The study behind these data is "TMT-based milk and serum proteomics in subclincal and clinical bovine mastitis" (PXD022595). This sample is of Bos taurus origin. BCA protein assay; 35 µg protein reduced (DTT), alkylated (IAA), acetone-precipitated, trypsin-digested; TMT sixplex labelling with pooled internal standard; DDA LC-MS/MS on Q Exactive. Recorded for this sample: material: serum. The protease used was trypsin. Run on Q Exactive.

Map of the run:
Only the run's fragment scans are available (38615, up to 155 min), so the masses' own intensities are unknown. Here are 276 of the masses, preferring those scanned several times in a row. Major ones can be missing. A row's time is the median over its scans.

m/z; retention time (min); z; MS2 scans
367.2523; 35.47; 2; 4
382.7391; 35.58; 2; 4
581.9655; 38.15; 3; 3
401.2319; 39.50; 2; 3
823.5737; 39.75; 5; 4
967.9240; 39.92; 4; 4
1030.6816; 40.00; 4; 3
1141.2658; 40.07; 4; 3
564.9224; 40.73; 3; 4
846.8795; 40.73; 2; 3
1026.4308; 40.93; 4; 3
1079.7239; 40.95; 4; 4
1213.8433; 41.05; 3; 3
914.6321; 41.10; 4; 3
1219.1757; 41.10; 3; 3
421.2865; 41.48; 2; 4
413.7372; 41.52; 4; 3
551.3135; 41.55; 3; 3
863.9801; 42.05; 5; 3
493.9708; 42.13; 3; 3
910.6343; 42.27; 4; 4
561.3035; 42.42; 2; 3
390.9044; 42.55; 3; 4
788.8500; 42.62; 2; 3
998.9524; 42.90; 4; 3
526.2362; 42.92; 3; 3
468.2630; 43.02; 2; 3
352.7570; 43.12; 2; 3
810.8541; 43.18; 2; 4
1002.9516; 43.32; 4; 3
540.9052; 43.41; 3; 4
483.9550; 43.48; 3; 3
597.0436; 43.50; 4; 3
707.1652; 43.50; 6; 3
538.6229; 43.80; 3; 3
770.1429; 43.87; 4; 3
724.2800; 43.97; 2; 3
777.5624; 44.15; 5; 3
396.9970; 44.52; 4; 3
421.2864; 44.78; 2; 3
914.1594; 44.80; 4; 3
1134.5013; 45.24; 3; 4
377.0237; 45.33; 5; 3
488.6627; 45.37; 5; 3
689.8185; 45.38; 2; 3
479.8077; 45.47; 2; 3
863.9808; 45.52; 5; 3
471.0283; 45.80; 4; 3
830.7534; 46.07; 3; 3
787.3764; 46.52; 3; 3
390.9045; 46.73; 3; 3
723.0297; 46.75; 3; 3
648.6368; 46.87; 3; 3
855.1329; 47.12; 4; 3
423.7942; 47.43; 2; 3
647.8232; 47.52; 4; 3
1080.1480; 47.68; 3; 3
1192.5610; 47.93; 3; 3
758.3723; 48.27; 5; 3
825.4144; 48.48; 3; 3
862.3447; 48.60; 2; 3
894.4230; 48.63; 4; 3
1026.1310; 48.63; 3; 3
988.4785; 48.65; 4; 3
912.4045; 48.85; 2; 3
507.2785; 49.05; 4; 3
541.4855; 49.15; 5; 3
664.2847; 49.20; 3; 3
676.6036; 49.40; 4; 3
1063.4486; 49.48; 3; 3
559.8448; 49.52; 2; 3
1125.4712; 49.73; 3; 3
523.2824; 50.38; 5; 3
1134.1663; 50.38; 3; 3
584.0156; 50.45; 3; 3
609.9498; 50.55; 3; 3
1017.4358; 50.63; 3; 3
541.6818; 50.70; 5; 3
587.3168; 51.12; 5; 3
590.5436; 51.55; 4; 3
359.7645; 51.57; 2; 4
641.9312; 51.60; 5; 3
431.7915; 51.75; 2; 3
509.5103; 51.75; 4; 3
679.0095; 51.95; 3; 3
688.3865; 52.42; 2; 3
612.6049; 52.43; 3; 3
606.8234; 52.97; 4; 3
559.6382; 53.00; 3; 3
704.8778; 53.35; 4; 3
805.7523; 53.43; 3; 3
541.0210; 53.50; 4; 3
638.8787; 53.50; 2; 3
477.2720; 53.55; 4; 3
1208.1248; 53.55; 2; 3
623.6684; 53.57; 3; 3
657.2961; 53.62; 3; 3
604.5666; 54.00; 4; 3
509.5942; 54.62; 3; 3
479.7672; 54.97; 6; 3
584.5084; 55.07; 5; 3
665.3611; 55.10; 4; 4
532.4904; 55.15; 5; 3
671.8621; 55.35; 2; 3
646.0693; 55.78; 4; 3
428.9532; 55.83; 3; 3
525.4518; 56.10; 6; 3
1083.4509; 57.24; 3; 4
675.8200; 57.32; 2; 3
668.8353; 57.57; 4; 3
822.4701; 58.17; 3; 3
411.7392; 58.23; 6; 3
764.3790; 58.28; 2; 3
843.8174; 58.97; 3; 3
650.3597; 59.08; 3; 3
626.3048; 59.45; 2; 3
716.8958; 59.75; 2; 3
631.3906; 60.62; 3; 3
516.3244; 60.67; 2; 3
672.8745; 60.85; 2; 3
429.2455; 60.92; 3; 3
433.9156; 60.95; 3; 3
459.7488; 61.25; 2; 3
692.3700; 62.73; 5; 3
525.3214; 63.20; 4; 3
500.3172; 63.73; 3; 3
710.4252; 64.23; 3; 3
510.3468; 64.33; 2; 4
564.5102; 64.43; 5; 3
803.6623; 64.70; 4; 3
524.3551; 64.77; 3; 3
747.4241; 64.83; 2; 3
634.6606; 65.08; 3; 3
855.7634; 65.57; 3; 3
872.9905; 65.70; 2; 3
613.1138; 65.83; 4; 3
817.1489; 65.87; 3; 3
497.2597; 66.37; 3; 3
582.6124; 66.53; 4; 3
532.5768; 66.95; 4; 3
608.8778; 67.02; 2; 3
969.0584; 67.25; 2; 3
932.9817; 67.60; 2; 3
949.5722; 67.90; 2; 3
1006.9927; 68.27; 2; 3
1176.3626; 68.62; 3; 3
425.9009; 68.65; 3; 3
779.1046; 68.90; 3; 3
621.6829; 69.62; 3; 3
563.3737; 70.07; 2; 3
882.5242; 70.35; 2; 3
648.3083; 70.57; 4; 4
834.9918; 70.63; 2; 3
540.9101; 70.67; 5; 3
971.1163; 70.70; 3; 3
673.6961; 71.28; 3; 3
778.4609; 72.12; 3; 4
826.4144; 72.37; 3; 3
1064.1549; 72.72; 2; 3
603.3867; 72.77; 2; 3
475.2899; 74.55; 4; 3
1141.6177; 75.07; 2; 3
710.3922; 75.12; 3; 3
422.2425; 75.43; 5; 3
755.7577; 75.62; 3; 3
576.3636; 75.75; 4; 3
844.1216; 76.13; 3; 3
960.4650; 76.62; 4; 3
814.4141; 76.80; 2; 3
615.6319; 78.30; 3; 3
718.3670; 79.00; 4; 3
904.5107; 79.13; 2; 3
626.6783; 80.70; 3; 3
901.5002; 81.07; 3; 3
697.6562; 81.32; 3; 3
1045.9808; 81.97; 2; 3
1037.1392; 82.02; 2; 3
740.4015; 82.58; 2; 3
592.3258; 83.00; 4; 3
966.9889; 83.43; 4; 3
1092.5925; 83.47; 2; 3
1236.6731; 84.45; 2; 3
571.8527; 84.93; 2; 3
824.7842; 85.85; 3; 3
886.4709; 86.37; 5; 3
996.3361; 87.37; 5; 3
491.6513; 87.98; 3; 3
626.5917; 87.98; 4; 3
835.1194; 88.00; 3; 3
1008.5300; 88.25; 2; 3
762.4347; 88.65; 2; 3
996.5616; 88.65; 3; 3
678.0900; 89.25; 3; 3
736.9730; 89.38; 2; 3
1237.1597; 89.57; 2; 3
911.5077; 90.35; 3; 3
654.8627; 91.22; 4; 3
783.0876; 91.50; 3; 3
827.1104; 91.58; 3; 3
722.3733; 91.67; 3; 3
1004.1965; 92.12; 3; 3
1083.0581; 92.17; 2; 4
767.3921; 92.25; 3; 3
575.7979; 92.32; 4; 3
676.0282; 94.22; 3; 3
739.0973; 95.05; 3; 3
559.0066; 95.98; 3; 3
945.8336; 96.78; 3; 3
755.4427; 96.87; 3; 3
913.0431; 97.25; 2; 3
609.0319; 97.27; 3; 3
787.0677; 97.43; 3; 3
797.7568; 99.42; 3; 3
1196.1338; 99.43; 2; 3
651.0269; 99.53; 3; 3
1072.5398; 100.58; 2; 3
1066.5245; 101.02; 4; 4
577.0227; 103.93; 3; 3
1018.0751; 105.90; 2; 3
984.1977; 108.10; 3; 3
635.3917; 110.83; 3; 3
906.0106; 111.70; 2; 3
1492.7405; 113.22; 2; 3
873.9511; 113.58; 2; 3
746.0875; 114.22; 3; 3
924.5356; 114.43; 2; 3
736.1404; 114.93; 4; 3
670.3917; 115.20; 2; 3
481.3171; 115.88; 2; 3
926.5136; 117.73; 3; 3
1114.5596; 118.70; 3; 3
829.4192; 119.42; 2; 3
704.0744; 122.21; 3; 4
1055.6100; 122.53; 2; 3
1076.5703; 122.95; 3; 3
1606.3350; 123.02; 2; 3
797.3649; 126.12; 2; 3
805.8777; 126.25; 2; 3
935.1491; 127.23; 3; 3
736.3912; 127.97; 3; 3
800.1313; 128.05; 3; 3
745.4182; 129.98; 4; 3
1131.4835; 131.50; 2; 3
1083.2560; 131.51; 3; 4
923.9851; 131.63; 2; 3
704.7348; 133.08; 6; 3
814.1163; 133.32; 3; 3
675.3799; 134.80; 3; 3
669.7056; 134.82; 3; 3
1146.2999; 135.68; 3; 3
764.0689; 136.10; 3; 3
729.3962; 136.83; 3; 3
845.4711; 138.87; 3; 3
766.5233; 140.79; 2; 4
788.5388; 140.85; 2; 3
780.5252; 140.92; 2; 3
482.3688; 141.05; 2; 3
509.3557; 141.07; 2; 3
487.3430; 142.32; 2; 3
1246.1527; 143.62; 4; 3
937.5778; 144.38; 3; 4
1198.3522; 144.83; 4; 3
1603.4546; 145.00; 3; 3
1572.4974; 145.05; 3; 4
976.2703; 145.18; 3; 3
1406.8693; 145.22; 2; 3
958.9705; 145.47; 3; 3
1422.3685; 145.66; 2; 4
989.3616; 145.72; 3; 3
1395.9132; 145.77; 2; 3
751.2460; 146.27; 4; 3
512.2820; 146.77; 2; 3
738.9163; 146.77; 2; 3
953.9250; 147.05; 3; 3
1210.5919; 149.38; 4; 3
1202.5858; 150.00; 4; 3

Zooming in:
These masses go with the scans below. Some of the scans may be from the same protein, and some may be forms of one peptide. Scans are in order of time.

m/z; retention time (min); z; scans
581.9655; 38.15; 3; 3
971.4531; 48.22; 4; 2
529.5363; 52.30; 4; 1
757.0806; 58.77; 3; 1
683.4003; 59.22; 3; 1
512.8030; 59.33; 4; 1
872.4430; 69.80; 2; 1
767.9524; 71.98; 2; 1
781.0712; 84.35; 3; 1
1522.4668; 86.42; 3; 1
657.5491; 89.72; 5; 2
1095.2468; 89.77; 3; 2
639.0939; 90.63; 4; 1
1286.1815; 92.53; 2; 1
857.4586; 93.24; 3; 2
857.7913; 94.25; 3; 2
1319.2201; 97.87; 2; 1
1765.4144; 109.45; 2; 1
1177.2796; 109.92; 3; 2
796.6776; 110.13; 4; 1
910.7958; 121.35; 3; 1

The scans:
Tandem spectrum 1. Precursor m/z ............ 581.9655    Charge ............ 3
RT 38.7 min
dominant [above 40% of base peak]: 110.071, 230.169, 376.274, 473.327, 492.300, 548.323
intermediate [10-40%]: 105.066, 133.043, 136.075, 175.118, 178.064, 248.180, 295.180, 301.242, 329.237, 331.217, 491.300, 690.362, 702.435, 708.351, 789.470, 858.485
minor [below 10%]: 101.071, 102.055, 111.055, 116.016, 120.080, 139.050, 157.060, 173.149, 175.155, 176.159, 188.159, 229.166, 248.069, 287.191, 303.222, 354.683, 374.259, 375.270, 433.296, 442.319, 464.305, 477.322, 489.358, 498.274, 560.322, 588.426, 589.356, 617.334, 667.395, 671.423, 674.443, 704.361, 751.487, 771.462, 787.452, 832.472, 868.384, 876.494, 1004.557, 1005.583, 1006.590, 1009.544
Matches:
#1 [TMT6plex]-VYPLSSC[Carbamidomethyl]C[Carbamidomethyl]GDK[TMT6plex], probability 99%
Assigned peaks:
| m/z | ion |
|---|---|
| 133.043 | imm. C(cam) |
| 136.075 | imm. Y |
| 230.169 | cleaved tag |
| 301.242 | a1 |
| 329.237 | b1 |
| 354.683 | y4++ |
| 376.274 | y1 |
| 464.305 | a2 |
| 491.300 | y2 |
| 492.300 | b2 |
| 548.323 | y3 |
| 589.356 | b3 |
| 674.443 | a4 |
| 702.435 | b4 |
| 708.351 | y4 |
| 771.462 | b5-H2O |
| 789.470 | b5 |
| 858.485 | b6-H2O |
| 868.384 | y5 |
| 876.494 | b6 |

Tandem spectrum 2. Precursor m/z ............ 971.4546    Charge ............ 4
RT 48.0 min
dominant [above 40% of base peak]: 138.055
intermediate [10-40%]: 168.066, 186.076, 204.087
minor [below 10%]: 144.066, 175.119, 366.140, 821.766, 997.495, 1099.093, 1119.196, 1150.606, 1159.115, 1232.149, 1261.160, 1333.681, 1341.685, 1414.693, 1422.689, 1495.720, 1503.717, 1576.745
Matches: no confident match

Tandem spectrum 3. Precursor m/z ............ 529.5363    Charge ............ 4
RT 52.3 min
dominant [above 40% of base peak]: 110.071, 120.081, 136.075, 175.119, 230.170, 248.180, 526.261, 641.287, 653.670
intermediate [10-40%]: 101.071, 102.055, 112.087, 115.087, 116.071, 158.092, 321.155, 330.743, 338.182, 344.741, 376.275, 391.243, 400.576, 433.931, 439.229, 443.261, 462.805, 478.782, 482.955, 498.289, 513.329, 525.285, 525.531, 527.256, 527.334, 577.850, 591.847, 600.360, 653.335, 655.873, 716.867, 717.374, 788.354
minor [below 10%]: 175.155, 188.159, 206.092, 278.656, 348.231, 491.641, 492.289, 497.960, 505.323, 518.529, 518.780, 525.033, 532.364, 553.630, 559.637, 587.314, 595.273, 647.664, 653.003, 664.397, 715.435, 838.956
Matches:
#1 [TMT6plex]-TK[TMT6plex]PREEQFN[Deamidated]STYR, probability 99%
Assigned peaks:
| m/z | ion |
|---|---|
| 101.071 | imm. Q |
| 102.055 | imm. E |
| 112.087 | imm. R-NH3 |
| 120.081 | imm. F |
| 136.075 | imm. Y |
| 158.092 | y1-NH3 |
| 175.119 | y1 |
| 230.170 | cleaved tag |
| 321.155 | y2-NH3 |
| 338.182 | y2 |
| 344.741 | b2++ |
| 400.576 | b6+++ |
| 439.229 | y3 |
| 443.261 | b7+++ |
| 462.805 | b4-NH3++ |
| 492.289 | b8+++ |
| 525.033 | precursor-H2O++++ |
| 525.285 | precursor-H2O++++ iso1 |
| 525.531 | precursor-H2O++++ iso2 |
| 526.261 | y4 |
| 559.637 | b10+++ |
| 591.847 | b6-NH3++ |
| 600.360 | b6++ |
| 641.287 | y5 |
| 655.873 | b7-NH3++ |
| 788.354 | y6 |
| 838.956 | b10++ |

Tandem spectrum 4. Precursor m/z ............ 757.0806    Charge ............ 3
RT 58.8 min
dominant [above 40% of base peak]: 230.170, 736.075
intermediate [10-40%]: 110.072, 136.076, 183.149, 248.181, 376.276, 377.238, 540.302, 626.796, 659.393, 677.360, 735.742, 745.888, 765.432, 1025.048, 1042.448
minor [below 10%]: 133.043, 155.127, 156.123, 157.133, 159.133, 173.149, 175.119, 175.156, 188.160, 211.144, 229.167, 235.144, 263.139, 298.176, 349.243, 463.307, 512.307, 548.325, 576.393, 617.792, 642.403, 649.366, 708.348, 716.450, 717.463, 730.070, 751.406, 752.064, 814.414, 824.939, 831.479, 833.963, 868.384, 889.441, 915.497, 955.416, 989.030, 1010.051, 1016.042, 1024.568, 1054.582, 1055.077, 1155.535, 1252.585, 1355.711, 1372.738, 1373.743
Relative to scan 1, the neutral mass is about 525.35 Da heavier. The peaks in common include scan 1's y1, y3, y4 and y5.
Matches:
#1 [TMT6plex]-APK[TMT6plex]VYPLSSC[Carbamidomethyl]C[Carbamidomethyl]GDK[TMT6plex], probability 99%
Assigned peaks:
| m/z | ion |
|---|---|
| 133.043 | imm. C(cam) |
| 136.076 | imm. Y |
| 230.170 | cleaved tag |
| 376.276 | y1 |
| 548.325 | y3 |
| 617.792 | y9-H2O++ |
| 626.796 | y9++ |
| 708.348 | y4 |
| 751.406 | precursor-NH3+++ |
| 868.384 | y5 |
| 955.416 | y6 |
| 1042.448 | y7 |
| 1155.535 | y8 |
| 1252.585 | y9 |

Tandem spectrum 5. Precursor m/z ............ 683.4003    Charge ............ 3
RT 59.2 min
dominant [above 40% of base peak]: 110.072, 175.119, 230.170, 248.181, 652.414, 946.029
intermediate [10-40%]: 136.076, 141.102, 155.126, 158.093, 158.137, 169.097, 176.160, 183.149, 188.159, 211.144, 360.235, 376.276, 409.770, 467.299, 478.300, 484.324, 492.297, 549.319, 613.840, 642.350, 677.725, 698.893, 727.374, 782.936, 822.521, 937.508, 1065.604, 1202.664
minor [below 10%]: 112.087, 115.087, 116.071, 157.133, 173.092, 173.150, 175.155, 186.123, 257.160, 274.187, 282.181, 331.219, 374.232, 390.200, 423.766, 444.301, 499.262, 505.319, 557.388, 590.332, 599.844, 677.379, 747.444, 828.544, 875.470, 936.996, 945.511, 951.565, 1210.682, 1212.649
Matches:
#1 [TMT6plex]-C[Carbamidomethyl]K[TMT6plex]VHNEGLPAPIVR, probability 99%
Assigned peaks:
| m/z | ion |
|---|---|
| 110.072 | imm. H |
| 112.087 | imm. R-NH3 |
| 141.102 | internal PA-CO |
| 158.093 | y1-NH3 |
| 169.097 | internal PA |
| 175.119 | y1 |
| 183.149 | internal LP-CO |
| 211.144 | internal LP |
| 230.170 | cleaved tag |
| 257.160 | y2-NH3 |
| 274.187 | y2 |
| 282.181 | internal LPA |
| 374.232 | b2++ |
| 390.200 | b1 |
| 423.766 | b3++ |
| 467.299 | y4-NH3 |
| 478.300 | internal PAPIV |
| 484.324 | y4 |
| 492.297 | b4++ |
| 549.319 | b5++ |
| 613.840 | b6++ |
| 642.350 | b7++ |
| 652.414 | y6 |
| 677.725 | precursor-NH3+++ |
| 698.893 | b8++ |
| 782.936 | b10++ |
| 822.521 | y8 |
| 951.565 | y9 |
| 1065.604 | y10 |
| 1202.664 | y11 |

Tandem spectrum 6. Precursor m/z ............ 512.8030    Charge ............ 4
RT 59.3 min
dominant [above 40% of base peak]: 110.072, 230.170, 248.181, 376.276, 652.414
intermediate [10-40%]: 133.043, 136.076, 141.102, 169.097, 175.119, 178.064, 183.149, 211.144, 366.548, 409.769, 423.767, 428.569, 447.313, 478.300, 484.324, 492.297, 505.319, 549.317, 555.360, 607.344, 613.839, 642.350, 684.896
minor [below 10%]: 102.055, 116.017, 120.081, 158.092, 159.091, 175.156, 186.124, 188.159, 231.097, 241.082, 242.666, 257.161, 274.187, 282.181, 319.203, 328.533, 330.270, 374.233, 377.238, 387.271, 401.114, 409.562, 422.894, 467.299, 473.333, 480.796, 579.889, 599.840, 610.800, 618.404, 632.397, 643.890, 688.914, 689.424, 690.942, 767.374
The same neutral mass as scan 5, in a different charge state and at about the same time. The peaks in common include that scan's b4++, b5++, b6++, b7++, y1, y2, y4 and y6.
Matches:
#1 [TMT6plex]-C[Carbamidomethyl]K[TMT6plex]VHNEGLPAPIVR, probability 99%
Assigned peaks:
| m/z | ion |
|---|---|
| 102.055 | imm. E |
| 110.072 | imm. H |
| 133.043 | imm. C(cam) |
| 158.092 | y1-NH3 |
| 175.119 | y1 |
| 230.170 | cleaved tag |
| 242.666 | y4++ |
| 257.161 | y2-NH3 |
| 274.187 | y2 |
| 282.181 | internal LPA |
| 328.533 | b4+++ |
| 366.548 | b5+++ |
| 374.233 | b2++ |
| 387.271 | y3 |
| 409.562 | b6+++ |
| 423.767 | b3++ |
| 428.569 | b7+++ |
| 467.299 | y4-NH3 |
| 478.300 | internal PAPIV |
| 484.324 | y4 |
| 492.297 | b4++ |
| 549.317 | b5++ |
| 555.360 | y5 |
| 613.839 | b6++ |
| 642.350 | b7++ |
| 652.414 | y6 |

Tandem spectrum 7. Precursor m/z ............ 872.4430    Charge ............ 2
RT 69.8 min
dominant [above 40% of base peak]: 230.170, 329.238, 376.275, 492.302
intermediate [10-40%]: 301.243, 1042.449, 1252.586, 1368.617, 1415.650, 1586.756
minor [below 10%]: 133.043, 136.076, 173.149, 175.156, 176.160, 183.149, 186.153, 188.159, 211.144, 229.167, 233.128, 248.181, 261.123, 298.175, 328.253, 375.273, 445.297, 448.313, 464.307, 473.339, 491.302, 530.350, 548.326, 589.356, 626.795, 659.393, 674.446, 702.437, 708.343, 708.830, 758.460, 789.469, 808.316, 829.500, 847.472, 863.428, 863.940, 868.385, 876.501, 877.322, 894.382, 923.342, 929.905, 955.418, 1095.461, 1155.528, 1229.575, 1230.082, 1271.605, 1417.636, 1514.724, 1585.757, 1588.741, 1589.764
Same neutral mass as scan 1, at another charge, but 31 min later. The peaks in common include scan 1's b3, b4, b5, b6, y1, y2, y3 and y5.
Matches:
#1 [TMT6plex]-VYPLSSC[Carbamidomethyl]C[Carbamidomethyl]GDK[TMT6plex], probability 99%
Assigned peaks:
| m/z | ion |
|---|---|
| 133.043 | imm. C(cam) |
| 136.076 | imm. Y |
| 183.149 | internal PL-CO |
| 211.144 | internal PL |
| 230.170 | cleaved tag |
| 233.128 | internal YP-CO |
| 261.123 | internal YP |
| 298.175 | internal PLS |
| 301.243 | a1 |
| 329.238 | b1 |
| 376.275 | y1 |
| 464.307 | a2 |
| 491.302 | y2 |
| 492.302 | b2 |
| 548.326 | y3 |
| 589.356 | b3 |
| 626.795 | y9++ |
| 674.446 | a4 |
| 702.437 | b4 |
| 789.469 | b5 |
| 868.385 | y5 |
| 876.501 | b6 |
| 955.418 | y6 |
| 1042.449 | y7 |
| 1155.528 | y8 |
| 1252.586 | y9 |
| 1368.617 | b10 |
| 1415.650 | y10 |

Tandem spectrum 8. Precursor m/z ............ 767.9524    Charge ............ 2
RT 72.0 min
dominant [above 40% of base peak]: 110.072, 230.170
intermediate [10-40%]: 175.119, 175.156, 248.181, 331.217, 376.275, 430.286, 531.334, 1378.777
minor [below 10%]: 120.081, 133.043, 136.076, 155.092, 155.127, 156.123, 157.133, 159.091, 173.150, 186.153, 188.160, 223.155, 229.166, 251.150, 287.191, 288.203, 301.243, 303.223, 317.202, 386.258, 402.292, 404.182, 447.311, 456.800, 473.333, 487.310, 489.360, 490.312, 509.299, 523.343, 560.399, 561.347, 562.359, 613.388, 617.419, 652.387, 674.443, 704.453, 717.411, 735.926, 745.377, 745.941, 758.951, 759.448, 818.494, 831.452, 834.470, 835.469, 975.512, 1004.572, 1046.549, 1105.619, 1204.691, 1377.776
Matches:
#1 [TMT6plex]-TVTWNSGALK[TMT6plex], probability 99%
Assigned peaks:
| m/z | ion |
|---|---|
| 159.091 | imm. W |
| 230.170 | cleaved tag |
| 303.223 | a1 |
| 331.217 | b1 |
| 376.275 | y1 |
| 402.292 | a2 |
| 430.286 | b2 |
| 489.360 | y2 |
| 531.334 | b3 |
| 560.399 | y3 |
| 617.419 | y4 |
| 704.453 | y5 |
| 717.411 | b4 |
| 758.951 | precursor-H2O++ |
| 759.448 | precursor-NH3++ |
| 818.494 | y6 |
| 831.452 | b5 |
| 975.512 | b7 |
| 1004.572 | y7 |
| 1046.549 | b8 |
| 1105.619 | y8 |
| 1204.691 | y9 |

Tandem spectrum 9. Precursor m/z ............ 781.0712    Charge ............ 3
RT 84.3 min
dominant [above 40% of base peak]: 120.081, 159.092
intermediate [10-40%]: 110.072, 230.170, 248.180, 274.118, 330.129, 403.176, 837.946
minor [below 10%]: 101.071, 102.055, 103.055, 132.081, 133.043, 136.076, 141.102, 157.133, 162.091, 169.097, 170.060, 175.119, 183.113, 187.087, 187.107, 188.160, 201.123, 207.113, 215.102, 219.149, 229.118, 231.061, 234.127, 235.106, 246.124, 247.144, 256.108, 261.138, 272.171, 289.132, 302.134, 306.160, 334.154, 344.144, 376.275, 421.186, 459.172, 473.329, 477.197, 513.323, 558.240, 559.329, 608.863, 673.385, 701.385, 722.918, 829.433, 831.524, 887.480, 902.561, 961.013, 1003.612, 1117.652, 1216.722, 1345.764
Matches:
#1 FSWFVDDVEVNTATTK[TMT6plex]PR, probability 99%
Assigned peaks:
| m/z | ion |
|---|---|
| 102.055 | imm. E |
| 120.081 | imm. F |
| 159.092 | imm. W |
| 175.119 | y1 |
| 187.107 | internal VD-CO |
| 201.123 | internal VE-CO |
| 207.113 | a2 |
| 215.102 | internal VD |
| 219.149 | internal FV-CO |
| 229.118 | internal VE |
| 230.170 | cleaved tag |
| 231.061 | internal DD |
| 235.106 | b2 |
| 246.124 | internal SW-CO |
| 247.144 | internal FV |
| 256.108 | internal SW-H2O |
| 272.171 | y2 |
| 274.118 | internal SW |
| 306.160 | internal WF-CO |
| 330.129 | internal VDD |
| 334.154 | internal WF |
| 344.144 | internal DVE |
| 403.176 | b3-H2O |
| 421.186 | b3 |
| 459.172 | internal DDVE |
| 477.197 | internal FVDD |
| 559.329 | y8++ |
| 608.863 | y9++ |
| 673.385 | y10++ |
| 722.918 | y11++ |
| 829.433 | y13-NH3++ |
| 831.524 | y5 |
| 837.946 | y13++ |
| 887.480 | y14++ |
| 902.561 | y6 |
| 961.013 | y15++ |
| 1003.612 | y7 |
| 1117.652 | y8 |
| 1216.722 | y9 |
| 1345.764 | y10 |

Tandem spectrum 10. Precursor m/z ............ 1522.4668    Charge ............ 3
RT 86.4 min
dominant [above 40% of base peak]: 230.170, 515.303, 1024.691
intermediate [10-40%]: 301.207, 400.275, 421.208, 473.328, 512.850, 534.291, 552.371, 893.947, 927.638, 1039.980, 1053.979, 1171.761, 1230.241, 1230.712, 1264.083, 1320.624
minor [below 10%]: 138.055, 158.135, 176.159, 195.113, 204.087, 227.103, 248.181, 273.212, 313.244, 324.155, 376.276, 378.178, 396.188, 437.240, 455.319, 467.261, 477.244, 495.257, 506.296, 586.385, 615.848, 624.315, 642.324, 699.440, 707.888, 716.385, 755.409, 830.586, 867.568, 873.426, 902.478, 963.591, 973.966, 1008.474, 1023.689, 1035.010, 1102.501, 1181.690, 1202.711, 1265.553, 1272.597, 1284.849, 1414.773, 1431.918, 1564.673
Matches:
#1 [TMT6plex]-AVDPTC[Carbamidomethyl]K[TMT6plex]PSPC[Carbamidomethyl]DC[Carbamidomethyl]C[Carbamidomethyl]PPPELPGGPSVFIFPPK[TMT6plex]PK[TMT6plex], probability 99%
Assigned peaks:
| m/z | ion |
|---|---|
| 195.113 | internal PP |
| 227.103 | internal PE |
| 230.170 | cleaved tag |
| 273.212 | a1 |
| 301.207 | b1 |
| 324.155 | internal PPE |
| 376.276 | y1 |
| 396.188 | internal PGGPS |
| 400.275 | b2 |
| 421.208 | internal PPPE |
| 437.240 | internal PPEL |
| 455.319 | y2-H2O |
| 473.328 | y2 |
| 495.257 | internal PGGPSV |
| 512.850 | y5++ |
| 515.303 | b3 |
| 534.291 | internal PPPEL |
| 552.371 | internal PPK[TMT6plex] |
| 586.385 | y6++ |
| 615.848 | b7++ |
| 699.440 | internal FPPK[TMT6plex] |
| 707.888 | b9++ |
| 830.586 | y3 |
| 873.426 | b6 |
| 893.947 | b12++ |
| 927.638 | y4 |
| 963.591 | y14++ |
| 973.966 | b13++ |
| 1024.691 | y5 |
| 1053.979 | b14++ |
| 1102.501 | b15++ |
| 1171.761 | y6 |
| 1181.690 | y18++ |
| 1230.241 | y19++ |
| 1230.712 | b7 |
| 1264.083 | b18++ |
| 1284.849 | y7 |
| 1320.624 | b19++ |
| 1414.773 | b9 |
| 1431.918 | y8 |

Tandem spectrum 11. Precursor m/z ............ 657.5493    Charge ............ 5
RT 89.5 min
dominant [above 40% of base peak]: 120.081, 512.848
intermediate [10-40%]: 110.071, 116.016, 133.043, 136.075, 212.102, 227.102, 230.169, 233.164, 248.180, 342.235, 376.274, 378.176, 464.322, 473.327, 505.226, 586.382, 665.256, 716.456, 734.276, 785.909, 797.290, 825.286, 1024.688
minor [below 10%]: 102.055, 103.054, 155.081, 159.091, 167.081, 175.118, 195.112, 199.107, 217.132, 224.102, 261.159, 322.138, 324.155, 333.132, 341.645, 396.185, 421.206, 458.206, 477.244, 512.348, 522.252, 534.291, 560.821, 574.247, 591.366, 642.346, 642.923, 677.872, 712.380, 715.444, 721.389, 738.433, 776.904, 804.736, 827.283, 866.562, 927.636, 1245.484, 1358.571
Relative to scan 10, the neutral mass is about 1281.67 Da lighter. Recurring here: that scan's y1, y2, y4, y5, y5++ and y6++.
Matches:
#1 [TMT6plex]-C[Carbamidomethyl]DC[Carbamidomethyl]C[Carbamidomethyl]PPPELPGGPSVFIFPPK[TMT6plex]PK[TMT6plex], probability 99%
Assigned peaks:
| m/z | ion |
|---|---|
| 102.055 | imm. E |
| 120.081 | imm. F |
| 133.043 | imm. C(cam) |
| 155.081 | internal PG |
| 195.112 | internal PP |
| 199.107 | internal PE-CO |
| 212.102 | internal PGG |
| 227.102 | internal PE |
| 230.169 | cleaved tag |
| 233.164 | internal FI-CO |
| 261.159 | internal FI |
| 324.155 | internal PPE |
| 342.235 | y5+++ |
| 376.274 | y1 |
| 396.185 | internal PGGPS |
| 421.206 | internal PPPE |
| 464.322 | y4++ |
| 473.327 | y2 |
| 505.226 | b2 |
| 512.848 | y5++ |
| 534.291 | internal PPPEL |
| 586.382 | y6++ |
| 591.366 | y12+++ |
| 642.923 | y7++ |
| 665.256 | b3 |
| 716.456 | y8++ |
| 797.290 | a4 |
| 825.286 | b4 |
| 927.636 | y4 |
| 1024.688 | y5 |
| 1245.484 | b8 |
| 1358.571 | b9 |

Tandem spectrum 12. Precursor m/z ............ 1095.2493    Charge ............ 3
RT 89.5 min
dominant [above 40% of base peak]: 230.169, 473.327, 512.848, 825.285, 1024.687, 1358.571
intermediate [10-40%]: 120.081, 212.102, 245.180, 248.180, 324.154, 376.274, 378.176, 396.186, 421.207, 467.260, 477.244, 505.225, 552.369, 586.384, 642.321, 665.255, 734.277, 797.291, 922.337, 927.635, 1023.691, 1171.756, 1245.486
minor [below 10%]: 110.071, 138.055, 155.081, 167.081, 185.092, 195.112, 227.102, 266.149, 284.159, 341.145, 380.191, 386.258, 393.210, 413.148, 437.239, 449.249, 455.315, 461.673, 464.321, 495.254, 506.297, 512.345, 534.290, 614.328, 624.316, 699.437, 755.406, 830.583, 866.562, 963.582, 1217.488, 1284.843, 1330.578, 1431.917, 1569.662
Same neutral mass as scan 11, at another charge and at about the same time. Recurring here: that scan's b9, y1, y2, y4, y4++, y5, y5++ and y6++.
Matches:
#1 [TMT6plex]-C[Carbamidomethyl]DC[Carbamidomethyl]C[Carbamidomethyl]PPPELPGGPSVFIFPPK[TMT6plex]PK[TMT6plex], probability 99%
Assigned peaks:
| m/z | ion |
|---|---|
| 120.081 | imm. F |
| 155.081 | internal PG |
| 167.081 | internal PS-H2O |
| 185.092 | internal PS |
| 195.112 | internal PP |
| 212.102 | internal PGG |
| 227.102 | internal PE |
| 230.169 | cleaved tag |
| 266.149 | internal PSV-H2O |
| 284.159 | internal PSV |
| 324.154 | internal PPE |
| 376.274 | y1 |
| 396.186 | internal PGGPS |
| 421.207 | internal PPPE |
| 437.239 | internal PPEL |
| 455.315 | y2-H2O |
| 464.321 | y4++ |
| 473.327 | y2 |
| 495.254 | internal PGGPSV |
| 505.225 | b2 |
| 512.848 | y5++ |
| 534.290 | internal PPPEL |
| 552.369 | internal PPK[TMT6plex] |
| 586.384 | y6++ |
| 665.255 | b3 |
| 699.437 | internal FPPK[TMT6plex] |
| 797.291 | a4 |
| 825.285 | b4 |
| 830.583 | y3 |
| 922.337 | b5 |
| 927.635 | y4 |
| 963.582 | y14++ |
| 1024.687 | y5 |
| 1171.756 | y6 |
| 1217.488 | a8 |
| 1245.486 | b8 |
| 1284.843 | y7 |
| 1330.578 | a9 |
| 1358.571 | b9 |
| 1431.917 | y8 |
| 1569.662 | b12 |

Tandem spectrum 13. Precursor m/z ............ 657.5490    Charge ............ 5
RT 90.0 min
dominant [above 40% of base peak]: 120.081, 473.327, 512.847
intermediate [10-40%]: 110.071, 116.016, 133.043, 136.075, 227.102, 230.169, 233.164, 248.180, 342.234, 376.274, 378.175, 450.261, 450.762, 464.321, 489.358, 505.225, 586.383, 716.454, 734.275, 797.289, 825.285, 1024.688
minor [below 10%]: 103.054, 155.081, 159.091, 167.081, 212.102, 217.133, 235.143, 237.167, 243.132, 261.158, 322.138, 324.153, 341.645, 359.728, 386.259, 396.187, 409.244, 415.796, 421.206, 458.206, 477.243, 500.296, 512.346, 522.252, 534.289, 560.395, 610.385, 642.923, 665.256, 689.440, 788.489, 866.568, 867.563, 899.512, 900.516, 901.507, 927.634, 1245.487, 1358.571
The same precursor as scan 11. Recurring here: that scan's y4, y4++, y5, y5++, y5+++, y6++, y7++ and y8++.
Matches:
#1 [TMT6plex]-C[Carbamidomethyl]DC[Carbamidomethyl]C[Carbamidomethyl]PPPELPGGPSVFIFPPK[TMT6plex]PK[TMT6plex], probability 99%
Assigned peaks:
| m/z | ion |
|---|---|
| 120.081 | imm. F |
| 133.043 | imm. C(cam) |
| 155.081 | internal PG |
| 212.102 | internal PGG |
| 227.102 | internal PE |
| 230.169 | cleaved tag |
| 233.164 | internal FI-CO |
| 237.167 | y2++ |
| 243.132 | internal EL |
| 261.158 | internal FI |
| 324.153 | internal PPE |
| 342.234 | y5+++ |
| 376.274 | y1 |
| 396.187 | internal PGGPS |
| 415.796 | y3++ |
| 421.206 | internal PPPE |
| 464.321 | y4++ |
| 473.327 | y2 |
| 505.225 | b2 |
| 512.847 | y5++ |
| 534.289 | internal PPPEL |
| 586.383 | y6++ |
| 642.923 | y7++ |
| 665.256 | b3 |
| 716.454 | y8++ |
| 797.289 | a4 |
| 825.285 | b4 |
| 927.634 | y4 |
| 1024.688 | y5 |
| 1245.487 | b8 |
| 1358.571 | b9 |

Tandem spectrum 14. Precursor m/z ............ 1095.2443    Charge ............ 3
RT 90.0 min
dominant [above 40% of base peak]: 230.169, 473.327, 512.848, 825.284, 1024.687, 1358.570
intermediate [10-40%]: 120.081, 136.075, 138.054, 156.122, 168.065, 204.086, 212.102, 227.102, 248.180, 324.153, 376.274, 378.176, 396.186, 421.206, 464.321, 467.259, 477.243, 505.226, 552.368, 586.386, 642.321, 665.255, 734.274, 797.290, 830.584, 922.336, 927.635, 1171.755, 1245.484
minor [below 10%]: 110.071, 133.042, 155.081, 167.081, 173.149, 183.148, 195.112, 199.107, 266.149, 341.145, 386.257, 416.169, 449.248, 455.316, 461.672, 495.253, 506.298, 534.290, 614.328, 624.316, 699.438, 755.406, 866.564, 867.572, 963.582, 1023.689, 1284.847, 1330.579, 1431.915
Same neutral mass as scan 11, at another charge. The peaks in common include scan 11's b9, y1, y2, y4, y4++, y5, y5++ and y6++.
Matches:
#1 [TMT6plex]-C[Carbamidomethyl]DC[Carbamidomethyl]C[Carbamidomethyl]PPPELPGGPSVFIFPPK[TMT6plex]PK[TMT6plex], probability 99%
Assigned peaks:
| m/z | ion |
|---|---|
| 120.081 | imm. F |
| 133.042 | imm. C(cam) |
| 155.081 | internal PG |
| 195.112 | internal PP |
| 199.107 | internal PE-CO |
| 212.102 | internal PGG |
| 227.102 | internal PE |
| 230.169 | cleaved tag |
| 324.153 | internal PPE |
| 376.274 | y1 |
| 396.186 | internal PGGPS |
| 421.206 | internal PPPE |
| 455.316 | y2-H2O |
| 464.321 | y4++ |
| 473.327 | y2 |
| 495.253 | internal PGGPSV |
| 505.226 | b2 |
| 512.848 | y5++ |
| 534.290 | internal PPPEL |
| 552.368 | internal PPK[TMT6plex] |
| 586.386 | y6++ |
| 665.255 | b3 |
| 699.438 | internal FPPK[TMT6plex] |
| 797.290 | a4 |
| 825.284 | b4 |
| 830.584 | y3 |
| 922.336 | b5 |
| 927.635 | y4 |
| 963.582 | y14++ |
| 1024.687 | y5 |
| 1171.755 | y6 |
| 1245.484 | b8 |
| 1284.847 | y7 |
| 1330.579 | a9 |
| 1358.570 | b9 |
| 1431.915 | y8 |

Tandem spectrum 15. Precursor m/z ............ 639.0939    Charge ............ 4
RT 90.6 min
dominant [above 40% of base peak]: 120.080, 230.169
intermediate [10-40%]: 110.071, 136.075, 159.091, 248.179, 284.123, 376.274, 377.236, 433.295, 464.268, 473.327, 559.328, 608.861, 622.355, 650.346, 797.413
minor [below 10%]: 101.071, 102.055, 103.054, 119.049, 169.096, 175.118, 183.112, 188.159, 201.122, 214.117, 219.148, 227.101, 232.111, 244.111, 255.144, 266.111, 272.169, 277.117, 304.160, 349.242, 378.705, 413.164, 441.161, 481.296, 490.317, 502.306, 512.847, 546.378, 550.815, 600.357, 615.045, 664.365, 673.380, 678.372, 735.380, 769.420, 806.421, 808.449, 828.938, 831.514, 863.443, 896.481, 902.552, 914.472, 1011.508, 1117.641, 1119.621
Matches: no peptide assigned

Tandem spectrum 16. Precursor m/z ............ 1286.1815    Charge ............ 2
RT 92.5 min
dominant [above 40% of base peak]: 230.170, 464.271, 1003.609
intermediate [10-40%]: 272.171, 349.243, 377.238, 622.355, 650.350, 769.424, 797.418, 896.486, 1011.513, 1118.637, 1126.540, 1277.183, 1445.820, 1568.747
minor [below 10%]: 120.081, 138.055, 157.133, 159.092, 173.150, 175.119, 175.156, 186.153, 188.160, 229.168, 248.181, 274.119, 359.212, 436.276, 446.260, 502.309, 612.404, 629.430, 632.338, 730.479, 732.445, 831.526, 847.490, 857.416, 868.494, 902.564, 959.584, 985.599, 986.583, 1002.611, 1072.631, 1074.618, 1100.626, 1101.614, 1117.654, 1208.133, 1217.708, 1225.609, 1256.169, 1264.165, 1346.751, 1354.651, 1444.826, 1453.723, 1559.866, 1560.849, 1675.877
Relative to scan 9, this peptide measures about 230.16 Da heavier. The peaks in common include that scan's y1, y2, y5, y6 and y7.
Matches:
#1 [TMT6plex]-FSWFVDDVEVN[Deamidated]TATTK[TMT6plex]PR, probability 99%
Assigned peaks:
| m/z | ion |
|---|---|
| 120.081 | imm. F |
| 159.092 | imm. W |
| 175.119 | y1 |
| 230.170 | cleaved tag |
| 272.171 | y2 |
| 274.119 | internal SW |
| 349.243 | a1 |
| 377.238 | b1 |
| 436.276 | a2 |
| 446.260 | b2-H2O |
| 464.271 | b2 |
| 612.404 | y3-NH3 |
| 622.355 | a3 |
| 629.430 | y3 |
| 632.338 | b3-H2O |
| 650.350 | b3 |
| 730.479 | y4 |
| 769.424 | a4 |
| 797.418 | b4 |
| 831.526 | y5 |
| 868.494 | a5 |
| 896.486 | b5 |
| 902.564 | y6 |
| 985.599 | y7-H2O |
| 986.583 | y7-NH3 |
| 1003.609 | y7 |
| 1011.513 | b6 |
| 1100.626 | y8-H2O |
| 1101.614 | y8-NH3 |
| 1118.637 | y8 |
| 1126.540 | b7 |
| 1217.708 | y9 |
| 1225.609 | b8 |
| 1277.183 | precursor-H2O++ |
| 1346.751 | y10 |
| 1354.651 | b9 |
| 1445.820 | y11 |
| 1453.723 | b10 |
| 1560.849 | y12 |
| 1568.747 | b11 |
| 1675.877 | y13 |

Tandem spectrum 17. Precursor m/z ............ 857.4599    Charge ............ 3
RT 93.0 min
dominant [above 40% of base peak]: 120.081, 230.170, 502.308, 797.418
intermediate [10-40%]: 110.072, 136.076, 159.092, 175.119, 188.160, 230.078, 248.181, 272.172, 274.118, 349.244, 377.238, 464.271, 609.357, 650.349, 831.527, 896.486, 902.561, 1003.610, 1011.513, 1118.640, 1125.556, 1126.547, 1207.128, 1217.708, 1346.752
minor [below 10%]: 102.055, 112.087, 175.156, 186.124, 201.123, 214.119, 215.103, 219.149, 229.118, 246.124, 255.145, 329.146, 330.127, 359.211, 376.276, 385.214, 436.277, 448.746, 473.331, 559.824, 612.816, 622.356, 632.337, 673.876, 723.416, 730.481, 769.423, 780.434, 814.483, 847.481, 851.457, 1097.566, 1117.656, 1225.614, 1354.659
Against scan 9, the neutral mass is about 229.17 Da heavier. The peaks in common include that scan's y1, y2, y5, y6, y7 and y8. Moved by the same mass: scan 9's b2 to 464.271, b3 to 650.349.
Matches:
#1 [TMT6plex]-FSWFVDDVEVNTATTK[TMT6plex]PR, probability 99%
Assigned peaks:
| m/z | ion |
|---|---|
| 102.055 | imm. E |
| 112.087 | imm. R-NH3 |
| 120.081 | imm. F |
| 159.092 | imm. W |
| 175.119 | y1 |
| 186.124 | internal VN-CO |
| 201.123 | internal VE-CO |
| 214.119 | internal VN |
| 215.103 | internal VD |
| 229.118 | internal VE |
| 230.170 | cleaved tag |
| 246.124 | internal SW-CO |
| 255.145 | y2-NH3 |
| 272.172 | y2 |
| 274.118 | internal SW |
| 330.127 | internal VDD |
| 349.244 | a1 |
| 377.238 | b1 |
| 436.277 | a2 |
| 464.271 | b2 |
| 502.308 | y7++ |
| 622.356 | a3 |
| 632.337 | b3-H2O |
| 650.349 | b3 |
| 730.481 | y4 |
| 769.423 | a4 |
| 780.434 | y12++ |
| 797.418 | b4 |
| 831.527 | y5 |
| 851.457 | precursor-H2O+++ |
| 896.486 | b5 |
| 902.561 | y6 |
| 1003.610 | y7 |
| 1011.513 | b6 |
| 1097.566 | y17++ |
| 1117.656 | y8 |
| 1126.547 | b7 |
| 1225.614 | b8 |
| 1354.659 | b9 |

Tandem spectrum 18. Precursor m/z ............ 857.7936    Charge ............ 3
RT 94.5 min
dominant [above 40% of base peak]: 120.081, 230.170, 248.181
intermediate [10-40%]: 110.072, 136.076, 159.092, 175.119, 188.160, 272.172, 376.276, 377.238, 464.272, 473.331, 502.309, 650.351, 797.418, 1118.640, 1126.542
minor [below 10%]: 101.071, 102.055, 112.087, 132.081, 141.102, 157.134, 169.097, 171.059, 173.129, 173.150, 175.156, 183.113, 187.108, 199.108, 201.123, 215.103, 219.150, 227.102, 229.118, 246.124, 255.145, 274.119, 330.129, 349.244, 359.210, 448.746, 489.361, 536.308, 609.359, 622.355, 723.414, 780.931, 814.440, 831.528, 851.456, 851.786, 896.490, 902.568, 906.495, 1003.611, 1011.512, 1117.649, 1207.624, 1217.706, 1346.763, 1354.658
Same neutral mass as scan 16, in a different charge state, but 2 min later. Recurring here: that scan's b9, y1, y2, y5, y6, y7, y8 and y9.
Matches:
#1 [TMT6plex]-FSWFVDDVEVN[Deamidated]TATTK[TMT6plex]PR, probability 98%
Assigned peaks:
| m/z | ion |
|---|---|
| 102.055 | imm. E |
| 112.087 | imm. R-NH3 |
| 120.081 | imm. F |
| 159.092 | imm. W |
| 175.119 | y1 |
| 187.108 | internal VD-CO |
| 201.123 | internal VE-CO |
| 215.103 | internal VD |
| 229.118 | internal VE |
| 230.170 | cleaved tag |
| 246.124 | internal SW-CO |
| 255.145 | y2-NH3 |
| 272.172 | y2 |
| 274.119 | internal SW |
| 330.129 | internal VDD |
| 349.244 | a1 |
| 377.238 | b1 |
| 464.272 | b2 |
| 502.309 | y7++ |
| 609.359 | y9++ |
| 622.355 | a3 |
| 650.351 | b3 |
| 723.414 | y11++ |
| 780.931 | y12++ |
| 797.418 | b4 |
| 831.528 | y5 |
| 851.786 | precursor-H2O+++ |
| 896.490 | b5 |
| 902.568 | y6 |
| 1003.611 | y7 |
| 1011.512 | b6 |
| 1118.640 | y8 |
| 1126.542 | b7 |
| 1217.706 | y9 |
| 1354.658 | b9 |

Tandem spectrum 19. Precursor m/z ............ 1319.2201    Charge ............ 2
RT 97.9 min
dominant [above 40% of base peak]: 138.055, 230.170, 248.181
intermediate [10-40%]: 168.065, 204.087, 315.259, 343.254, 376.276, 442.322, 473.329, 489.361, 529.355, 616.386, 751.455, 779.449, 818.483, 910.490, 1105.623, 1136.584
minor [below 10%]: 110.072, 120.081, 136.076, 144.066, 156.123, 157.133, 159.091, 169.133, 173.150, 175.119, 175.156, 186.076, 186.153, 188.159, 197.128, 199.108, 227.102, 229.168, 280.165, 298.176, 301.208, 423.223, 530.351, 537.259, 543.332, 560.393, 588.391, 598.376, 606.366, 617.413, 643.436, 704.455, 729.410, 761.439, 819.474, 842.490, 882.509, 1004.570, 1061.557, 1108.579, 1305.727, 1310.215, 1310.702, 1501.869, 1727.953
Against scan 8, the neutral mass is about 1102.54 Da heavier. Shared peaks include scan 8's y1, y2, y3, y4, y5, y6, y7 and y8.
Matches:
#1 [TMT6plex]-LVSSYMPEPVTVTWNSGALK[TMT6plex], probability 99%
Assigned peaks:
| m/z | ion |
|---|---|
| 136.076 | imm. Y |
| 159.091 | imm. W |
| 169.133 | internal PV-CO |
| 197.128 | internal PV |
| 199.108 | internal PE-CO |
| 227.102 | internal PE |
| 230.170 | cleaved tag |
| 280.165 | internal PVT-H2O |
| 298.176 | internal PVT |
| 315.259 | a1 |
| 343.254 | b1 |
| 376.276 | y1 |
| 423.223 | internal PEPV |
| 442.322 | b2 |
| 489.361 | y2 |
| 529.355 | b3 |
| 560.393 | y3 |
| 588.391 | a4 |
| 598.376 | b4-H2O |
| 616.386 | b4 |
| 617.413 | y4 |
| 704.455 | y5 |
| 751.455 | a5 |
| 761.439 | b5-H2O |
| 779.449 | b5 |
| 818.483 | y6 |
| 910.490 | b6 |
| 1004.570 | y7 |
| 1105.623 | y8 |
| 1136.584 | b8 |
| 1305.727 | y10 |
| 1310.215 | precursor-H2O++ |
| 1310.702 | precursor-NH3++ |
| 1501.869 | y12 |
| 1727.953 | y14 |

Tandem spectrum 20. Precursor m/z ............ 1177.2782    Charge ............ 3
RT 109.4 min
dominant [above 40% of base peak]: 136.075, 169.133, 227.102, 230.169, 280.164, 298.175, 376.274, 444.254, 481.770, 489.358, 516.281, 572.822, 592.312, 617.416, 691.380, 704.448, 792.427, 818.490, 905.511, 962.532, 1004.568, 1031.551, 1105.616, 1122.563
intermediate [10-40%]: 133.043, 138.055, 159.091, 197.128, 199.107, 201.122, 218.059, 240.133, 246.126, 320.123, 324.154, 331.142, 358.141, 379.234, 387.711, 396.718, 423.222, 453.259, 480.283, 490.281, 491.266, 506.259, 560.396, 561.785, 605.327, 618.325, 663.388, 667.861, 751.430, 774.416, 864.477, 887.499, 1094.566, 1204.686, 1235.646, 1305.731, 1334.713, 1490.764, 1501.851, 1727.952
Against scan 19, this peptide measures about 892.39 Da heavier. The peaks in common include scan 19's y4, y5, y6, y7, y8, y10, y12 and y14. Moved by the same mass: that scan's b1 to 1235.646 (b10 here), b2 to 1334.713 (b11 here).
Matches:
#1 [TMT6plex]-SSSTVTLGC[Carbamidomethyl]LVSSYMPEPVTVTWNSGALK[TMT6plex], probability 99%
Assigned peaks:
| m/z | ion |
|---|---|
| 133.043 | imm. C(cam) |
| 136.075 | imm. Y |
| 159.091 | imm. W |
| 169.133 | internal PV-CO |
| 197.128 | internal PV |
| 199.107 | internal PE-CO |
| 201.122 | internal TV |
| 218.059 | internal GC[Carbamidomethyl] |
| 227.102 | internal PE |
| 230.169 | cleaved tag |
| 280.164 | internal PVT-H2O |
| 298.175 | internal PVT |
| 324.154 | internal PEP |
| 331.142 | internal LGC[Carbamidomethyl] |
| 358.141 | internal MPE |
| 376.274 | y1 |
| 423.222 | internal PEPV |
| 489.358 | y2 |
| 491.266 | b3 |
| 560.396 | y3 |
| 592.312 | b4 |
| 617.416 | y4 |
| 663.388 | a5 |
| 691.380 | b5 |
| 704.448 | y5 |
| 751.430 | y12++ |
| 774.416 | b6-H2O |
| 792.427 | b6 |
| 818.490 | y6 |
| 864.477 | y14++ |
| 887.499 | b7-H2O |
| 905.511 | b7 |
| 962.532 | b8 |
| 1004.568 | y7 |
| 1094.566 | a9 |
| 1105.616 | y8 |
| 1122.563 | b9 |
| 1204.686 | y9 |
| 1235.646 | b10 |
| 1305.731 | y10 |
| 1334.713 | b11 |
| 1490.764 | b13-H2O |
| 1501.851 | y12 |
| 1727.952 | y14 |

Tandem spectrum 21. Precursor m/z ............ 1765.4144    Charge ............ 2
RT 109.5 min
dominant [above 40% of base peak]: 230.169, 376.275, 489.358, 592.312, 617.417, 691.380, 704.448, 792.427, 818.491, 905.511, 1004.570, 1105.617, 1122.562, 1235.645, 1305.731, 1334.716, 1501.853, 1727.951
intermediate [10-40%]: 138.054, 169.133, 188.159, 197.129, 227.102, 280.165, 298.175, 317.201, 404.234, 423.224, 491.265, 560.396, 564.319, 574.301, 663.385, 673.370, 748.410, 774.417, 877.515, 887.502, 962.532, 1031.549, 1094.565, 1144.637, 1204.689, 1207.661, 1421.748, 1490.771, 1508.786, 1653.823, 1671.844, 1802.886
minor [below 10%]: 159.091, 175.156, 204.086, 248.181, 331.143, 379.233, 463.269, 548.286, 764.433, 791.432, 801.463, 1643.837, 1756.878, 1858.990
Same neutral mass as scan 20, at another charge and at about the same time. Recurring here: that scan's y5, y6, y7, y8, y9, y10, y12 and y14.
Matches:
#1 [TMT6plex]-SSSTVTLGC[Carbamidomethyl]LVSSYMPEPVTVTWNSGALK[TMT6plex], probability 99%
Assigned peaks:
| m/z | ion |
|---|---|
| 159.091 | imm. W |
| 169.133 | internal PV-CO |
| 197.129 | internal PV |
| 227.102 | internal PE |
| 230.169 | cleaved tag |
| 280.165 | internal PVT-H2O |
| 298.175 | internal PVT |
| 317.201 | b1 |
| 331.143 | internal LGC[Carbamidomethyl] |
| 376.275 | y1 |
| 404.234 | b2 |
| 423.224 | internal PEPV |
| 463.269 | a3 |
| 489.358 | y2 |
| 491.265 | b3 |
| 560.396 | y3 |
| 564.319 | a4 |
| 574.301 | b4-H2O |
| 592.312 | b4 |
| 617.417 | y4 |
| 663.385 | a5 |
| 673.370 | b5-H2O |
| 691.380 | b5 |
| 704.448 | y5 |
| 764.433 | a6 |
| 774.417 | b6-H2O |
| 792.427 | b6 |
| 801.463 | y6-NH3 |
| 818.491 | y6 |
| 877.515 | a7 |
| 887.502 | b7-H2O |
| 905.511 | b7 |
| 962.532 | b8 |
| 1004.570 | y7 |
| 1094.565 | a9 |
| 1105.617 | y8 |
| 1122.562 | b9 |
| 1204.689 | y9 |
| 1235.645 | b10 |
| 1305.731 | y10 |
| 1334.716 | b11 |
| 1421.748 | b12 |
| 1490.771 | b13-H2O |
| 1501.853 | y12 |
| 1508.786 | b13 |
| 1643.837 | a14 |
| 1653.823 | b14-H2O |
| 1671.844 | b14 |
| 1727.951 | y14 |
| 1802.886 | b15 |
| 1858.990 | y15 |

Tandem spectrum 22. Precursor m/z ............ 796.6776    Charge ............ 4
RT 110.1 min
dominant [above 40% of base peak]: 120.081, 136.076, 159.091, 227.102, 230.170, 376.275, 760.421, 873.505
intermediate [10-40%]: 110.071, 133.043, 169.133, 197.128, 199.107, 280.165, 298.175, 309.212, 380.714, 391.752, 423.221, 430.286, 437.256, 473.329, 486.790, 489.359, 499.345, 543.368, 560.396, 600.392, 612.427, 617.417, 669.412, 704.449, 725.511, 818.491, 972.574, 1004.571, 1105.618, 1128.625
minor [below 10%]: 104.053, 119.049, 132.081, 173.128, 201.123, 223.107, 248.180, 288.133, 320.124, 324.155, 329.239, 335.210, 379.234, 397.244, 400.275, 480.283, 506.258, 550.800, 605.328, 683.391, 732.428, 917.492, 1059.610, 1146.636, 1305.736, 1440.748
Against scan 20, this peptide measures about 346.13 Da lighter. Shared peaks include that scan's y2, y3, y4, y5, y6, y7, y8 and y10.
Matches:
#1 [TMT6plex]-VTLGC[Carbamidomethyl]LVSSYM[Oxidation]PEPVTVTWNSGALK[TMT6plex], probability 60%
#2 [TMT6plex]-VTLGC[Carbamidomethyl]LVSSYMPEP[Oxidation]VTVTWNSGALK[TMT6plex], probability 20%
#3 [TMT6plex]-VTLGC[Carbamidomethyl]LVSSYMP[Oxidation]EPVTVTWNSGALK[TMT6plex], probability 20%
The peaks do not settle the modification site.
Assigned peaks (top candidate):
| m/z | ion |
|---|---|
| 104.053 | imm. M |
| 133.043 | imm. C(cam) |
| 136.076 | imm. Y |
| 159.091 | imm. W |
| 169.133 | internal PV-CO |
| 173.128 | internal VT-CO |
| 197.128 | internal PV |
| 199.107 | internal PE-CO |
| 201.123 | internal VT |
| 227.102 | internal PE |
| 230.170 | cleaved tag |
| 280.165 | internal PVT-H2O |
| 288.133 | internal TW |
| 298.175 | internal PVT |
| 309.212 | y4++ |
| 324.155 | internal PEP |
| 329.239 | b1 |
| 376.275 | y1 |
| 397.244 | internal PVTV |
| 423.221 | internal PEPV |
| 430.286 | b2 |
| 489.359 | y2 |
| 543.368 | b3 |
| 560.396 | y3 |
| 600.392 | b4 |
| 617.417 | y4 |
| 704.449 | y5 |
| 732.428 | a5 |
| 760.421 | b5 |
| 818.491 | y6 |
| 873.505 | b6 |
| 972.574 | b7 |
| 1004.571 | y7 |
| 1059.610 | b8 |
| 1105.618 | y8 |
| 1128.625 | b9-H2O |
| 1146.636 | b9 |
| 1305.736 | y10 |

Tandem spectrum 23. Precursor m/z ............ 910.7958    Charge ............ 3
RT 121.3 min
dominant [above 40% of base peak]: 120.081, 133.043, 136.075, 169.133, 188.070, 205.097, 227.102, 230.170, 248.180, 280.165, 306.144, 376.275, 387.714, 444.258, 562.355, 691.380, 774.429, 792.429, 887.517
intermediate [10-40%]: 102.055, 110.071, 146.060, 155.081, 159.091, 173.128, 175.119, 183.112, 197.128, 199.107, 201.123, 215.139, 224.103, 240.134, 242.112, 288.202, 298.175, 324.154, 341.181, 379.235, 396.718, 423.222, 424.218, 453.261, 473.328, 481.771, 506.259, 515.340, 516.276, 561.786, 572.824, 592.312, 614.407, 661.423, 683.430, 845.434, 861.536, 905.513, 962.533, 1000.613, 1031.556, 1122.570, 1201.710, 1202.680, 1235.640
Relative to scan 20, the neutral mass is about 799.45 Da lighter. Recurring here: that scan's b4, b5, b6, b7, b8, b9 and b10.
Matches:
#1 [TMT6plex]-SSSTVTLGC[Carbamidomethyl]LVSSYMPEPVTVTW, probability 90%
Assigned peaks:
| m/z | ion |
|---|---|
| 102.055 | imm. E |
| 133.043 | imm. C(cam) |
| 136.075 | imm. Y |
| 159.091 | imm. W |
| 205.097 | y1 |
| 230.170 | cleaved tag |
| 280.165 | internal PVT-H2O |
| 298.175 | internal PVT |
| 306.144 | y2 |
| 324.154 | internal PEP |
| 423.222 | internal PEPV |
| 506.259 | y4 |
| 592.312 | b4 |
| 691.380 | b5 |
| 792.429 | b6 |
| 905.513 | b7 |
| 962.533 | b8 |
| 1122.570 | b9 |
| 1235.640 | b10 |

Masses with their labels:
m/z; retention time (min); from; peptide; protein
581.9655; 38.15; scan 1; [TMT6plex]-VYPLSSC[Carbamidomethyl]C[Carbamidomethyl]GDK[TMT6plex]; Ig-like domain-containing protein (A0A3Q1M3L6)
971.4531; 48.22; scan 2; not assigned; -
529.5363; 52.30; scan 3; [TMT6plex]-TK[TMT6plex]PREEQFN[Deamidated]STYR; Ig-like domain-containing protein (A0A3Q1M3L6)
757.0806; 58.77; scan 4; [TMT6plex]-APK[TMT6plex]VYPLSSC[Carbamidomethyl]C[Carbamidomethyl]GDK[TMT6plex]; Ig-like domain-containing protein (A0A3Q1M3L6)
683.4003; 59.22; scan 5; [TMT6plex]-C[Carbamidomethyl]K[TMT6plex]VHNEGLPAPIVR; Ig-like domain-containing protein (A0A3Q1M3L6)
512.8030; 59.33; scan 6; [TMT6plex]-C[Carbamidomethyl]K[TMT6plex]VHNEGLPAPIVR; Ig-like domain-containing protein (A0A3Q1M3L6)
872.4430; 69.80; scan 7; [TMT6plex]-VYPLSSC[Carbamidomethyl]C[Carbamidomethyl]GDK[TMT6plex]; Ig-like domain-containing protein (A0A3Q1M3L6)
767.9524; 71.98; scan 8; [TMT6plex]-TVTWNSGALK[TMT6plex]; Ig-like domain-containing protein (A0A3Q1M3L6)
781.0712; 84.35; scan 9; FSWFVDDVEVNTATTK[TMT6plex]PR; Ig-like domain-containing protein (A0A3Q1M3L6)
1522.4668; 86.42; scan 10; [TMT6plex]-AVDPTC[Carbamidomethyl]K[TMT6plex]PSPC[Carbamidomethyl]DC[Carbamidomethyl]C[Carbamidomethyl]PPPELPGGPSVFIFPPK[TMT6plex]PK[TMT6plex]; Ig-like domain-containing protein (A0A3Q1M3L6)
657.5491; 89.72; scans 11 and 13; [TMT6plex]-C[Carbamidomethyl]DC[Carbamidomethyl]C[Carbamidomethyl]PPPELPGGPSVFIFPPK[TMT6plex]PK[TMT6plex]; Ig-like domain-containing protein (A0A3Q1M3L6)
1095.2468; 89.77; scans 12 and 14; [TMT6plex]-C[Carbamidomethyl]DC[Carbamidomethyl]C[Carbamidomethyl]PPPELPGGPSVFIFPPK[TMT6plex]PK[TMT6plex]; Ig-like domain-containing protein (A0A3Q1M3L6)
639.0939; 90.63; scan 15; not assigned; -
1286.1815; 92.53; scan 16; [TMT6plex]-FSWFVDDVEVN[Deamidated]TATTK[TMT6plex]PR; Ig-like domain-containing protein (A0A3Q1M3L6)
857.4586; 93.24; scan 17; [TMT6plex]-FSWFVDDVEVNTATTK[TMT6plex]PR; Ig-like domain-containing protein (A0A3Q1M3L6)
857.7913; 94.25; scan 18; [TMT6plex]-FSWFVDDVEVN[Deamidated]TATTK[TMT6plex]PR; Ig-like domain-containing protein (A0A3Q1M3L6)
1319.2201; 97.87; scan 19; [TMT6plex]-LVSSYMPEPVTVTWNSGALK[TMT6plex]; Ig-like domain-containing protein (A0A3Q1M3L6)
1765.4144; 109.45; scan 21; [TMT6plex]-SSSTVTLGC[Carbamidomethyl]LVSSYMPEPVTVTWNSGALK[TMT6plex]; Ig-like domain-containing protein (A0A3Q1M3L6)
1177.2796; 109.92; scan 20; [TMT6plex]-SSSTVTLGC[Carbamidomethyl]LVSSYMPEPVTVTWNSGALK[TMT6plex]; Ig-like domain-containing protein (A0A3Q1M3L6)
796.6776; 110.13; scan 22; [TMT6plex]-VTLGC[Carbamidomethyl]LVSSYM[Oxidation]PEPVTVTWNSGALK[TMT6plex] (site uncertain); Ig-like domain-containing protein (A0A3Q1M3L6)
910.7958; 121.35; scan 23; [TMT6plex]-SSSTVTLGC[Carbamidomethyl]LVSSYMPEPVTVTW; Ig-like domain-containing protein (A0A3Q1M3L6)

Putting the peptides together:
- Scans 1, 3, 4, 5, 6, 7, 8, 9, 10, 11, 12, 13, 14, 16, 17, 18, 19, 20, 21, 22 and 23: 12 peptides of Ig-like domain-containing protein (A0A3Q1M3L6). These scans cover residues 31-73, 122-154, 181-207 and 227-240 of its 425 residues.